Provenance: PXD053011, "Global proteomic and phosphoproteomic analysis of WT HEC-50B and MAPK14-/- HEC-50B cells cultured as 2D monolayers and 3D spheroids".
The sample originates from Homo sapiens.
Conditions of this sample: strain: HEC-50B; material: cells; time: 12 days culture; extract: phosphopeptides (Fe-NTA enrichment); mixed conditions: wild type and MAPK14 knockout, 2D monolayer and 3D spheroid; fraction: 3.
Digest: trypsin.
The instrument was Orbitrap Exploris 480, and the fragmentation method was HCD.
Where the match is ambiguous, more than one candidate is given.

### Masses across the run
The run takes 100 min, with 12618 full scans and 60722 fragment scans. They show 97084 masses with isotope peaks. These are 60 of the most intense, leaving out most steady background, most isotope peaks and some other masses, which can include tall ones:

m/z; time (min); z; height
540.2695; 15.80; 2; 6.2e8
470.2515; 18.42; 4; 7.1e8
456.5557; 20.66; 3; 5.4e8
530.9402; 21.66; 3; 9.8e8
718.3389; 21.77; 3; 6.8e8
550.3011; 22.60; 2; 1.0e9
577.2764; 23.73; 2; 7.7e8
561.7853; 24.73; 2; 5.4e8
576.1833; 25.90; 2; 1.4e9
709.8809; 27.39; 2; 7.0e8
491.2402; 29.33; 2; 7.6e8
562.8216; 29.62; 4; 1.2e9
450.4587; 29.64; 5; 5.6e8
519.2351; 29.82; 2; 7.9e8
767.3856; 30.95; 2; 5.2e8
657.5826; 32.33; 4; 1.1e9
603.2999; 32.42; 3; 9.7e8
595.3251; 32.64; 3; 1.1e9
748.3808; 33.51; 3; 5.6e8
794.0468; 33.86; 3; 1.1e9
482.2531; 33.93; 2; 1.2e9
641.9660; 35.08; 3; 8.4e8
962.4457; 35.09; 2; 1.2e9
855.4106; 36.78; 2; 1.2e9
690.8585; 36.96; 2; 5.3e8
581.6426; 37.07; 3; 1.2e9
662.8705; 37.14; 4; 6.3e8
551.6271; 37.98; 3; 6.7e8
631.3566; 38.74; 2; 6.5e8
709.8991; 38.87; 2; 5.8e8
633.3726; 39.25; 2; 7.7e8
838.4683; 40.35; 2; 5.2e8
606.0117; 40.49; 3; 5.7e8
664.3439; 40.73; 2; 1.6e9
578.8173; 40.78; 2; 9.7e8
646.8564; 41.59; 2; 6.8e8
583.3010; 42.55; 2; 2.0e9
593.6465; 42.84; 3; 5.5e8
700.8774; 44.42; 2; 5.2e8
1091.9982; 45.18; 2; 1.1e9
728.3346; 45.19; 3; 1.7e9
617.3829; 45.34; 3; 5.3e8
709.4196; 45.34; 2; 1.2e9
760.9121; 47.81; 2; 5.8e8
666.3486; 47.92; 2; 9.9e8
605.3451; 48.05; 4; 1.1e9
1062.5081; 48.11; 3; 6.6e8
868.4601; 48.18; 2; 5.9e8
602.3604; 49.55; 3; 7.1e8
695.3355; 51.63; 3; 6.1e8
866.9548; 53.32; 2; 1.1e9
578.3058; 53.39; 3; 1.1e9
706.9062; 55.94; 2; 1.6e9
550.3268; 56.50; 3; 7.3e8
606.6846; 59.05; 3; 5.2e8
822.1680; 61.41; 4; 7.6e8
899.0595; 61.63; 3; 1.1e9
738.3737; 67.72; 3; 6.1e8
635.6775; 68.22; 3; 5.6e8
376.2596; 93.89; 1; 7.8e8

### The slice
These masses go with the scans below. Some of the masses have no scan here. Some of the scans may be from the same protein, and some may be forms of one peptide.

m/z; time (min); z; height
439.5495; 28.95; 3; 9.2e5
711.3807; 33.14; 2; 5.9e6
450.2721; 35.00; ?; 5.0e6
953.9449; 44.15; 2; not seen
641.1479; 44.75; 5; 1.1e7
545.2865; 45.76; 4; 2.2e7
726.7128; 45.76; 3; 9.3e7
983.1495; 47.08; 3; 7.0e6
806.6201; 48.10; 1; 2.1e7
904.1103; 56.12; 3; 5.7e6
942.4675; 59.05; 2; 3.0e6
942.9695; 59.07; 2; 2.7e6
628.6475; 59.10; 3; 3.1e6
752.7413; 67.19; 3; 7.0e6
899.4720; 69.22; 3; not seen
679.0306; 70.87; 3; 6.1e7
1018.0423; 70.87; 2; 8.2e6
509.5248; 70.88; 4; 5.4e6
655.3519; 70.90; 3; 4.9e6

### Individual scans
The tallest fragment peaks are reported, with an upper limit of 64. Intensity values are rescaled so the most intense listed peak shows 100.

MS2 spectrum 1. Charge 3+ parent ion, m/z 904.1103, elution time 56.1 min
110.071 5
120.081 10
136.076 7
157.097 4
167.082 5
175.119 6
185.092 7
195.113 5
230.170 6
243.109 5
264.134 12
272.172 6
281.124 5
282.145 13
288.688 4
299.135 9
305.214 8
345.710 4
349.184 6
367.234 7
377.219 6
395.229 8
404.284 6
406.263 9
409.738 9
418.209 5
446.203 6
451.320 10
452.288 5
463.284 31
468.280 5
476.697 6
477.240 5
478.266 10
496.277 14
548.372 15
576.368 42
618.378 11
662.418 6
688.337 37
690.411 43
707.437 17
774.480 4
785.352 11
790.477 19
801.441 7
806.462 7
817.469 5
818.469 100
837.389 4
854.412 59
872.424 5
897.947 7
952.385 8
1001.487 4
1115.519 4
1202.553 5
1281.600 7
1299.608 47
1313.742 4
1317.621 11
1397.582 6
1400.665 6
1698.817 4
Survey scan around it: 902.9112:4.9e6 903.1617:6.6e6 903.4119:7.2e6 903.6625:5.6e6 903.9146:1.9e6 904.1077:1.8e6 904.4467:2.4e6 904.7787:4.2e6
Fragment matches:
- Imm-F, 120.08
- internal PS-CO, 157.10
- internal PS-H2O, 167.08
- y1, 175.12
- internal PS, 185.09
- internal PP, 195.11
- internal NQ, 243.11
- internal PPS-H2O, 264.13
- internal PSN-H2O, 281.12
- internal PPS, 282.15
- internal PSN, 299.14
- tag ion, 305.21
- y3, 349.18
- internal PPSL, 395.23
- b1, 406.26
- internal PSNF, 446.20
- b2, 463.28
- y8^2, 476.70
- y4, 477.24
- internal PPSLT, 496.28
- a3, 548.37
- b3, 576.37
- a4, 662.42
- y6, 688.34
- b4, 690.41
- a5, 790.48
- b5-NH3, 801.44
- b5, 818.47
- y8-H3PO4, 854.41
- y17-H3PO4^2, 897.95
- y8, 952.39
- y9-H3PO4, 1001.49
- y10-H3PO4, 1115.52
- y11-H3PO4, 1202.55
- y12-H3PO4, 1299.61
- b10, 1313.74
- y12, 1397.58
- y13-H3PO4, 1400.67
Match: (+304.21)-TGINQPPSLTPSNFPS(+79.97)PNQSSR, 0.99

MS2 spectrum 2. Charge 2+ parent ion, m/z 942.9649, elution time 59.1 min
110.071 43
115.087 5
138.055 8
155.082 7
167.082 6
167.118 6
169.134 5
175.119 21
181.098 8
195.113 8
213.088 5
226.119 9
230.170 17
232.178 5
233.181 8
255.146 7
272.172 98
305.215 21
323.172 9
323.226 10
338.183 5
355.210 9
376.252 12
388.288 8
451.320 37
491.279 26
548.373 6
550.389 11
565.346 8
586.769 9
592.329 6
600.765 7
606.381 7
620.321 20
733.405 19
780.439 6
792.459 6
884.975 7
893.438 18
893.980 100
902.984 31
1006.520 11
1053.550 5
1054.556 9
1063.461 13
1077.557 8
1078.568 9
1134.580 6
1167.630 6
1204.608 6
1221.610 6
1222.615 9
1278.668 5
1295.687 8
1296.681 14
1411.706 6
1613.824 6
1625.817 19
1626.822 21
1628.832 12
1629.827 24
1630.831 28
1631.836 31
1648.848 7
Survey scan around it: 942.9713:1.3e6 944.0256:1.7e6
Fragment matches:
- y1, 175.12
- y2-NH3, 255.15
- y2, 272.17
- tag ion, 305.22
- y3-H3PO4, 355.21
- b1, 376.25
- b2, 491.28
- y5-H3PO4, 565.35
- a3, 592.33
- b3, 620.32
- b4, 733.41
- y8-H3PO4, 780.44
- b5, 893.44
- b6, 1006.52
- y10-H3PO4, 1053.55
- y10-H3PO4 iso1, 1054.56
- b7, 1077.56
- b7 iso1, 1078.57
- b8, 1134.58
- b9, 1221.61
- b9 iso1, 1222.62
- y12-H3PO4, 1295.69
- y12-H3PO4 iso1, 1296.68
Match: (+304.21)-ADEIC(+57.02)IAGSPLT(+79.97)PR selected as M+1, 0.99

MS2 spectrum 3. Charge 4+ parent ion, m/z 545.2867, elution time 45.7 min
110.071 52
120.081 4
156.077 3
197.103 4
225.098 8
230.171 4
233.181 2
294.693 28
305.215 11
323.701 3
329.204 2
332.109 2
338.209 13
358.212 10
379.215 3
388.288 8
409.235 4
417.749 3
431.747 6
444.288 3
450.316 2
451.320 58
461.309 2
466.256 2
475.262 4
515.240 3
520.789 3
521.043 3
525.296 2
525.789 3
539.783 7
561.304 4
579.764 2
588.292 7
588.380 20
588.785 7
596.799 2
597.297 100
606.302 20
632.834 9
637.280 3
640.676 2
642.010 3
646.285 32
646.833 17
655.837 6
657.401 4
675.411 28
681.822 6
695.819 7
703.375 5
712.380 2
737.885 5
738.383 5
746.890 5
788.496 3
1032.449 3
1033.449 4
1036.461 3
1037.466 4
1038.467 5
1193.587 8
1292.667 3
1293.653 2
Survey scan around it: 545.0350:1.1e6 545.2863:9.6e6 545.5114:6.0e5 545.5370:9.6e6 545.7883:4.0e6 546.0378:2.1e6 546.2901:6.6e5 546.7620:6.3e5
Fragment matches:
- Imm-H, 110.07
- Imm-F, 120.08
- internal SH-CO, 197.10
- internal SH, 225.10
- y2^2, 294.69
- tag ion, 305.22
- b3^2, 323.70
- y3-H2O^2, 329.20
- internal SED, 332.11
- y3^2, 338.21
- b4-H3PO4^2, 358.21
- b5-H3PO4^2, 431.75
- y5^2, 444.29
- y1, 451.32
- b6-H3PO4^2, 475.26
- parent-H3PO4^4, 520.79
- parent-H3PO4^4 iso1, 521.04
- b7-H3PO4^2, 539.78
- b7-H2O^2, 579.76
- y2, 588.38
- b8-H3PO4^2, 597.30
- b8-H2O^2, 637.28
- b8^2, 646.29
- b9-H3PO4^2, 646.83
- y3-H2O, 657.40
- y3, 675.41
- b9^2, 695.82
- b10-H3PO4^2, 703.38
- b11-H3PO4^2, 746.89
- y4, 788.50
- b8-H3PO4, 1193.59
- b9-H3PO4, 1292.67
Match: (+304.21)-RQGS(+79.97)FSEDVISHK(+304.21), 0.99

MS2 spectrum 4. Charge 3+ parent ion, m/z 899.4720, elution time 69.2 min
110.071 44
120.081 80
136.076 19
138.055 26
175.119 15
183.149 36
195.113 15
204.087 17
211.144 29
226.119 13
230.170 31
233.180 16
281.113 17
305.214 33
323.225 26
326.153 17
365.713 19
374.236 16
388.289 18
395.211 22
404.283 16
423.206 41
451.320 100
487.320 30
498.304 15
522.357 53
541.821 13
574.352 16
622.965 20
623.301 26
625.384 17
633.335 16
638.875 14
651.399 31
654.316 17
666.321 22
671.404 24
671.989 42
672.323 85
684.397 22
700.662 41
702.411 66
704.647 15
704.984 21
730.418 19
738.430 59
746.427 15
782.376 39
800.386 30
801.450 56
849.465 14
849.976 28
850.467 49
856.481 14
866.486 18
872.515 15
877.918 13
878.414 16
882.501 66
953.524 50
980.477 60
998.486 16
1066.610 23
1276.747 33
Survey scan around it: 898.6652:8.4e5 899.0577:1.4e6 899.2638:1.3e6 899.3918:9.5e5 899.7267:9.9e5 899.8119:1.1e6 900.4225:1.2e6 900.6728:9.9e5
Fragment matches:
- internal PI-CO, 183.15
- internal PP, 195.11
- internal PI, 211.14
- internal QP, 226.12
- tag ion, 305.21
- internal PPM, 326.15
- internal PPPM, 423.21
- y1, 451.32
- b2-H3PO4, 487.32
- y2, 522.36
- b3-H3PO4, 574.35
- y9^2, 638.88
- y3, 651.40
- b3-H2O, 654.32
- b3, 672.32
- b4-H3PO4, 702.41
- y4, 738.43
- b4-H2O, 782.38
- b4, 800.39
- y12^2, 801.45
- y5-NH3, 849.47
- y13^2, 849.98
- y5, 866.49
- y6, 953.52
- b6-H2O, 980.48
- b6, 998.49
- y7, 1066.61
- y9, 1276.75
Match: (+304.21)-S(+79.97)LSQPTPPPMPILSQSEAK(+304.21), 0.90

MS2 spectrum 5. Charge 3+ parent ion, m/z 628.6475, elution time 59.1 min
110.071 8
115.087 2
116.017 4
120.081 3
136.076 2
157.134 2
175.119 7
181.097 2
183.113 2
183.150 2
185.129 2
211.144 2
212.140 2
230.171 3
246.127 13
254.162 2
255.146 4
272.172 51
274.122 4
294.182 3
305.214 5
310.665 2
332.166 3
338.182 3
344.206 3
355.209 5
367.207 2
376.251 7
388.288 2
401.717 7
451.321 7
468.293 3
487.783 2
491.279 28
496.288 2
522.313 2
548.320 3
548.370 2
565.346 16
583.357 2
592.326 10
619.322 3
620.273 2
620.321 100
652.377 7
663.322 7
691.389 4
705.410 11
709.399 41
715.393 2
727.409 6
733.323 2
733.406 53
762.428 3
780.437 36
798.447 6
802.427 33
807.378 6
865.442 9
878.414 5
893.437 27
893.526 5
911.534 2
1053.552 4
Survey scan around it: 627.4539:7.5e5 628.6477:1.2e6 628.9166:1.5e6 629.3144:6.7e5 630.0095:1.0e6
Fragment matches:
- internal IA-CO, 157.13
- y1, 175.12
- internal PL-CO, 183.15
- internal IA, 185.13
- internal PL, 211.14
- internal IC(+57.02)-CO, 246.13
- y2-H2O, 254.16
- y2-NH3, 255.15
- y2, 272.17
- internal IC(+57.02), 274.12
- tag ion, 305.21
- y5^2, 332.17
- y3-H3PO4, 355.21
- b1, 376.25
- y4-H3PO4, 468.29
- b2, 491.28
- y5-H3PO4, 565.35
- a3, 592.33
- b3, 620.32
- y6-H3PO4, 652.38
- y5, 663.32
- a4, 705.41
- y7-H3PO4, 709.40
- b4-H2O, 715.39
- y6-NH3, 733.32
- b4, 733.41
- y8-H3PO4, 780.44
- y7, 807.38
- a5, 865.44
- y8, 878.41
- b5, 893.44
- y9-H3PO4, 893.53
- y10-H3PO4, 1053.55
Match: (+304.21)-ADEIC(+57.02)IAGSPLT(+79.97)PR, 0.99

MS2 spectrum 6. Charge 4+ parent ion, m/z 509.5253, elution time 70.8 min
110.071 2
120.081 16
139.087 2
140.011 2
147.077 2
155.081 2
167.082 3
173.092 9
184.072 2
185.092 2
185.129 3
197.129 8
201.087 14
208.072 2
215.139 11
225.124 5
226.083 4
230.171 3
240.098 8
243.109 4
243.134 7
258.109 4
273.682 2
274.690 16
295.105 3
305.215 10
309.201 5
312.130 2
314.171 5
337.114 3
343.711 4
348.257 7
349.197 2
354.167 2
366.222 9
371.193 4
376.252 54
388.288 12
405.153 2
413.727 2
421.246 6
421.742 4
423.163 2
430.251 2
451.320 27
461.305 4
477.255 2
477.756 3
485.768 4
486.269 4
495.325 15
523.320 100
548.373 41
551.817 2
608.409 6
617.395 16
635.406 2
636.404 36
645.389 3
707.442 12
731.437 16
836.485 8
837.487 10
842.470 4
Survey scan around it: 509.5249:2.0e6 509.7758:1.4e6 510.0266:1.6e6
Fragment matches:
- Imm-F, 120.08
- internal AE-CO, 173.09
- internal LA, 185.13
- internal AE, 201.09
- internal EL-CO, 215.14
- internal EL-H2O, 225.12
- internal EQ-H2O, 240.10
- internal QN, 243.11
- internal EL, 243.13
- internal EQ, 258.11
- y2^2, 274.69
- tag ion, 305.22
- y3-H3PO4^2, 309.20
- internal LAE, 314.17
- a1, 348.26
- y4-H3PO4^2, 366.22
- internal LEQ, 371.19
- b1, 376.25
- y5-H3PO4^2, 430.25
- y1, 451.32
- a2, 495.33
- b2, 523.32
- y2, 548.37
- a3, 608.41
- y3-H3PO4, 617.40
- b3, 636.40
- b4, 707.44
- y4-H3PO4, 731.44
- b5, 836.49
Match: (+304.21)-AFLAELEQNS(+79.97)PK(+304.21), 0.99

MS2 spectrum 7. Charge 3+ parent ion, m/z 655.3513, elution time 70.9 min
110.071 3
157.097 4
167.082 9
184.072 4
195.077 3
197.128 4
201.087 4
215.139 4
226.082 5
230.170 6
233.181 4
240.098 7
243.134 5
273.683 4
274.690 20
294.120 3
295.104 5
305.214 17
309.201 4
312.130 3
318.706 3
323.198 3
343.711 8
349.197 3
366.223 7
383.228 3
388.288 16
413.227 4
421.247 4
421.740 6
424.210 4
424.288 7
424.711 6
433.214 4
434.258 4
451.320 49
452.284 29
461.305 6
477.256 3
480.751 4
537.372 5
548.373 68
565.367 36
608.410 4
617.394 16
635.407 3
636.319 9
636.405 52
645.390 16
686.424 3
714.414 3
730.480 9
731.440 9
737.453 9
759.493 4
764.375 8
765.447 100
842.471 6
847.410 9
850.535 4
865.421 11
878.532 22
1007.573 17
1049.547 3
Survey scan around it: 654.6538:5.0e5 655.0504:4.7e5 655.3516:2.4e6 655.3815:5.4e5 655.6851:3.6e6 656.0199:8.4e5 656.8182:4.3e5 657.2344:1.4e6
Relative to scan 6, this peptide measures about 71.04 Da lighter. The two peak together, so the shorter may have broken off the longer in the ion source. The peaks in common include scan 6's y1, y2 and y2^2. Moved by the same mass: that scan's b2 to 452.28 (b1 here), b3 to 565.37 (b2 here), b4 to 636.41 (b3 here), b5 to 765.45 (b4 here).
Fragment matches:
- internal AE, 201.09
- internal EL-CO, 215.14
- internal EL, 243.13
- y2^2, 274.69
- tag ion, 305.21
- y3-H3PO4^2, 309.20
- y4-H3PO4^2, 366.22
- a1, 424.29
- y1, 451.32
- b1, 452.28
- a2, 537.37
- y2, 548.37
- b2, 565.37
- a3, 608.41
- y3-H3PO4, 617.39
- b3, 636.41
- y4-H3PO4, 731.44
- a4, 737.45
- b4, 765.45
- a5, 850.54
- b5, 878.53
- b6, 1007.57
Match: (+304.21)-FLAELEQNS(+79.97)PK(+304.21), 0.99

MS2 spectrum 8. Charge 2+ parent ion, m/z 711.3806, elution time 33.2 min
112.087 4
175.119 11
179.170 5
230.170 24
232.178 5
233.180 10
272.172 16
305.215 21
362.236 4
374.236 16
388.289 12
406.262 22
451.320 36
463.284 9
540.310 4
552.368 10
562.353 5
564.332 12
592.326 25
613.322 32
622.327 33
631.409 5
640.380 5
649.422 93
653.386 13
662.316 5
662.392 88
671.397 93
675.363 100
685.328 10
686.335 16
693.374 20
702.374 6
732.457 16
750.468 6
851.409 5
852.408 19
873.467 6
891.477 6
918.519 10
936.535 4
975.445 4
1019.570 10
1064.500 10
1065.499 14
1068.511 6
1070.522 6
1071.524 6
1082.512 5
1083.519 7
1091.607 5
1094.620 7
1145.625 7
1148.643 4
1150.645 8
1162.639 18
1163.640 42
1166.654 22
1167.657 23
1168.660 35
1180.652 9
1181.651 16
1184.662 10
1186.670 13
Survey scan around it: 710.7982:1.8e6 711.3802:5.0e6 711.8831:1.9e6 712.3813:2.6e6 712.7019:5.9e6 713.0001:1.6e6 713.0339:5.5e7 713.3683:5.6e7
Fragment matches:
- tag ion, 305.22
- b1, 406.26
- y1, 451.32
- b2, 463.28
- y2, 552.37
- a3, 564.33
- b3, 592.33
- y3-H2O, 631.41
- y3, 649.42
- parent-H3PO4^2, 662.39
- b4-H3PO4, 675.36
- parent-H2O^2, 702.37
- y4-H3PO4, 732.46
- b6-H3PO4, 873.47
- y6-H3PO4, 918.52
Match: (+304.21)-TGET(+79.97)PTK(+304.21), 0.90

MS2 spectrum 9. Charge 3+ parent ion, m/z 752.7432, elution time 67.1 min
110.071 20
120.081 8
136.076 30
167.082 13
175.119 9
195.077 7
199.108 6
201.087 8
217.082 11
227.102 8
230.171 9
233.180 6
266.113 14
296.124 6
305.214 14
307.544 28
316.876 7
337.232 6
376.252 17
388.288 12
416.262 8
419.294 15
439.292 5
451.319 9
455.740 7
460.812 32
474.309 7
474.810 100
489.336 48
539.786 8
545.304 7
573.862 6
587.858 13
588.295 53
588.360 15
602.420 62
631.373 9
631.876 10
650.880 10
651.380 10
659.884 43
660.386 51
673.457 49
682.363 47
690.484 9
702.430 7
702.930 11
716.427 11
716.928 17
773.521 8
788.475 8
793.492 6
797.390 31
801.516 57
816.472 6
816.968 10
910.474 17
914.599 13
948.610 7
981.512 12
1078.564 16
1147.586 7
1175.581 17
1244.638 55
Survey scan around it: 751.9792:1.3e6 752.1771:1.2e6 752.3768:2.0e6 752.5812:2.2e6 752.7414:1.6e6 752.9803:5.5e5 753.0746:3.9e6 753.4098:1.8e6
Fragment matches:
- Imm-H, 110.07
- y1, 175.12
- tag ion, 305.21
- b1, 376.25
- y3, 416.26
- y7^2, 455.74
- b2, 489.34
- y9^2, 539.79
- y4, 545.30
- b3, 602.42
- b4, 673.46
- y5, 682.36
- a5, 773.52
- y6, 797.39
- b5, 801.52
- y7, 910.47
- b6, 914.60
- y8, 981.51
- y9, 1078.56
- y10-H3PO4, 1147.59
- y11-H3PO4, 1244.64
Match: (+304.21)-ALIAQLPS(+79.97)PAIDHEQLR, 0.99

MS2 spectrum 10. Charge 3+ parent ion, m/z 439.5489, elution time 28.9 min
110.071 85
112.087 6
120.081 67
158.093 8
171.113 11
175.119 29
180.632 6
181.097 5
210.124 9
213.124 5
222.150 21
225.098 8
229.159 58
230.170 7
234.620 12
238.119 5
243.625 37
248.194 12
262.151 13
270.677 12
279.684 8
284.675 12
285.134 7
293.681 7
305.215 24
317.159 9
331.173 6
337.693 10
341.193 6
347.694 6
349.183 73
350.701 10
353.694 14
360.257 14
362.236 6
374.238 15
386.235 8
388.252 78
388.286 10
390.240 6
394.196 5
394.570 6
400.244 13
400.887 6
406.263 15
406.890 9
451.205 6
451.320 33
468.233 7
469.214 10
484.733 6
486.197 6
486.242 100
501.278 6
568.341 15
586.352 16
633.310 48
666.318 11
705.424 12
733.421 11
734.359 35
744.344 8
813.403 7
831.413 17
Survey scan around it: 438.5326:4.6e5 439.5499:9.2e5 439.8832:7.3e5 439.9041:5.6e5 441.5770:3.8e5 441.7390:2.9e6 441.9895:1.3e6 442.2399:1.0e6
Fragment matches:
- Imm-H, 110.07
- Imm-R-NH3, 112.09
- Imm-F, 120.08
- y1-NH3, 158.09
- y1, 175.12
- internal HS, 225.10
- y4-H2O^2, 234.62
- y4^2, 243.63
- y2, 262.15
- internal FH, 285.13
- tag ion, 305.22
- y5^2, 317.16
- y3-H2O, 331.17
- y3, 349.18
- parent-H3PO4^3, 406.89
- y4-H2O, 468.23
- y4-NH3, 469.21
- b5^2, 484.73
- y4, 486.24
- b3-H3PO4, 586.35
- y5, 633.31
- b3-H2O, 666.32
- b4-H3PO4, 733.42
- y6, 734.36
Match: (+304.21)-T(+79.97)PTFHSSR, 0.99

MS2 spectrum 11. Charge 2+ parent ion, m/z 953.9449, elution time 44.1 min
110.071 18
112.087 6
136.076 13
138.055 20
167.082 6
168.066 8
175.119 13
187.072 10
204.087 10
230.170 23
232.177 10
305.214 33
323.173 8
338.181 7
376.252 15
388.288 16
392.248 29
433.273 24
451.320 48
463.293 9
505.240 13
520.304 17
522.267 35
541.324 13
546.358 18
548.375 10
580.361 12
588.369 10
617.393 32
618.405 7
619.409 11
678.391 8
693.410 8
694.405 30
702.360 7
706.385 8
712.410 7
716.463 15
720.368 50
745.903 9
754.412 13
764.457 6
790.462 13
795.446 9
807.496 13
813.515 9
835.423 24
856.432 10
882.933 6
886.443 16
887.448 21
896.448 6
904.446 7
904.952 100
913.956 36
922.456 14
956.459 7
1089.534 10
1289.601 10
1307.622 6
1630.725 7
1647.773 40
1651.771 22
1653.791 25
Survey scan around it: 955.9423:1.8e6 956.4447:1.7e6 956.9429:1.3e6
Fragment matches:
- Imm-R-NH3, 112.09
- Imm-Y, 136.08
- y1, 175.12
- tag ion, 305.21
- y2, 338.18
- b1, 392.25
- y4-NH3, 505.24
- b2, 520.30
- y4, 522.27
- a3, 678.39
- y6-H2O, 702.36
- b3, 706.39
- y6, 720.37
- b4, 835.42
- y8-H3PO4, 886.44
- y8-H3PO4 iso1, 887.45
- parent-H3PO4^2, 904.45
- parent-H3PO4^2 iso1, 904.95
- b5, 922.46
Match: (+304.21)-SQWESPS(+79.97)PTPSYR selected as M+1, 0.95

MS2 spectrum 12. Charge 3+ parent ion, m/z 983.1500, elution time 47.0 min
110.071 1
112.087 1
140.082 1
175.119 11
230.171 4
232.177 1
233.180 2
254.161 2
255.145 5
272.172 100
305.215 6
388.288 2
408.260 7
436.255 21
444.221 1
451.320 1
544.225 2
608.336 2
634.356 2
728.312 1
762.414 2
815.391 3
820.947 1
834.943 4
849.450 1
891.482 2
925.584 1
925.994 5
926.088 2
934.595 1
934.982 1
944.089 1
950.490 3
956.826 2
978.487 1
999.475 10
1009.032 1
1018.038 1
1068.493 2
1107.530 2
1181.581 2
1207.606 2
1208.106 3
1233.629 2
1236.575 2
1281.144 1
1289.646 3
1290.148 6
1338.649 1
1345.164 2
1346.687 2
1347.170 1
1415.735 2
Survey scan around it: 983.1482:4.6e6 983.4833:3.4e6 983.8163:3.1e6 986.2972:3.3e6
Fragment matches:
- Imm-R-NH3, 112.09
- y1, 175.12
- y2-H2O, 254.16
- y2-NH3, 255.15
- y2, 272.17
- tag ion, 305.22
- a1, 408.26
- b1, 436.26
- internal PTTED, 544.23
- b3, 634.36
- b4, 762.41
- y7, 815.39
- b9^2, 834.94
- b5, 849.45
- b10^2, 891.48
- b11-H3PO4^2, 925.99
- parent-H3PO4^3, 950.49
- b6, 978.49
- y9, 999.48
- b13-H3PO4^2, 1018.04
- y10-H3PO4, 1068.49
- b7, 1107.53
- y11-H3PO4, 1181.58
- b16-H2O^2, 1207.61
- b16-H2O^2 iso1, 1208.11
- b8, 1236.58
- b18-H3PO4^2, 1289.65
- b18-H3PO4^2 iso1, 1290.15
Match: (+304.21)-MPTQSEEEK(+304.21)LS(+79.97)PSPTTEDPR, 0.99

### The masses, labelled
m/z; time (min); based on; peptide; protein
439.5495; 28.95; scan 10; (+304.21)-T(+79.97)PTFHSSR; MACF1
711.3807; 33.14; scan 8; (+304.21)-TGET(+79.97)PTK(+304.21); RBL2
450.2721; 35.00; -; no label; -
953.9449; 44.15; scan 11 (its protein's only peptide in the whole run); (+304.21)-SQWESPS(+79.97)PTPSYR selected as M+1; DHX38 (rests on one peptide)
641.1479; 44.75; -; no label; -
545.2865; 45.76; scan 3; (+304.21)-RQGS(+79.97)FSEDVISHK(+304.21); MACF1
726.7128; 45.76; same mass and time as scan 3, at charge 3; (+304.21)-RQGS(+79.97)FSEDVISHK(+304.21); MACF1
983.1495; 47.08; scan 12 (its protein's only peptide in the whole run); (+304.21)-MPTQSEEEK(+304.21)LS(+79.97)PSPTTEDPR; MTA3 (rests on one peptide)
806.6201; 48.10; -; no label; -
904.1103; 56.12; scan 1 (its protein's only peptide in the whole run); (+304.21)-TGINQPPSLTPSNFPS(+79.97)PNQSSR; MAML2 (rests on one peptide)
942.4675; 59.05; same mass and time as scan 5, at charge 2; (+304.21)-ADEIC(+57.02)IAGSPLT(+79.97)PR; RBL2
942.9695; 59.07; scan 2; (+304.21)-ADEIC(+57.02)IAGSPLT(+79.97)PR selected as M+1; RBL2
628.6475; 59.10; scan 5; (+304.21)-ADEIC(+57.02)IAGSPLT(+79.97)PR; RBL2
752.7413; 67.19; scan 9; (+304.21)-ALIAQLPS(+79.97)PAIDHEQLR; MACF1
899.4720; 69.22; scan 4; (+304.21)-S(+79.97)LSQPTPPPMPILSQSEAK(+304.21); MACF1
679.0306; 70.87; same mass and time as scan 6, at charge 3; (+304.21)-AFLAELEQNS(+79.97)PK(+304.21); MACF1
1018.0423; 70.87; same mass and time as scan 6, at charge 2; (+304.21)-AFLAELEQNS(+79.97)PK(+304.21); MACF1
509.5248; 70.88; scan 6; (+304.21)-AFLAELEQNS(+79.97)PK(+304.21); MACF1
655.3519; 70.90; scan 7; (+304.21)-FLAELEQNS(+79.97)PK(+304.21); MACF1

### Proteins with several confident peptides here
- Scans 2, 5 and 8: 2 peptides of Retinoblastoma-like protein 2 (RBL2, Q08999). These scans cover residues 631-644 and 1094-1100 of its 1139 residues.
- Scans 3, 4, 6, 7, 9 and 10: 6 peptides of Microtubule-actin cross-linking factor 1, isoforms 1/2/3/4/5 (MACF1, Q9UPN3). These scans cover residues 3924-3936, 4512-4523, 5801-5817, 6967-6985 and 7273-7280 of its 7388 residues.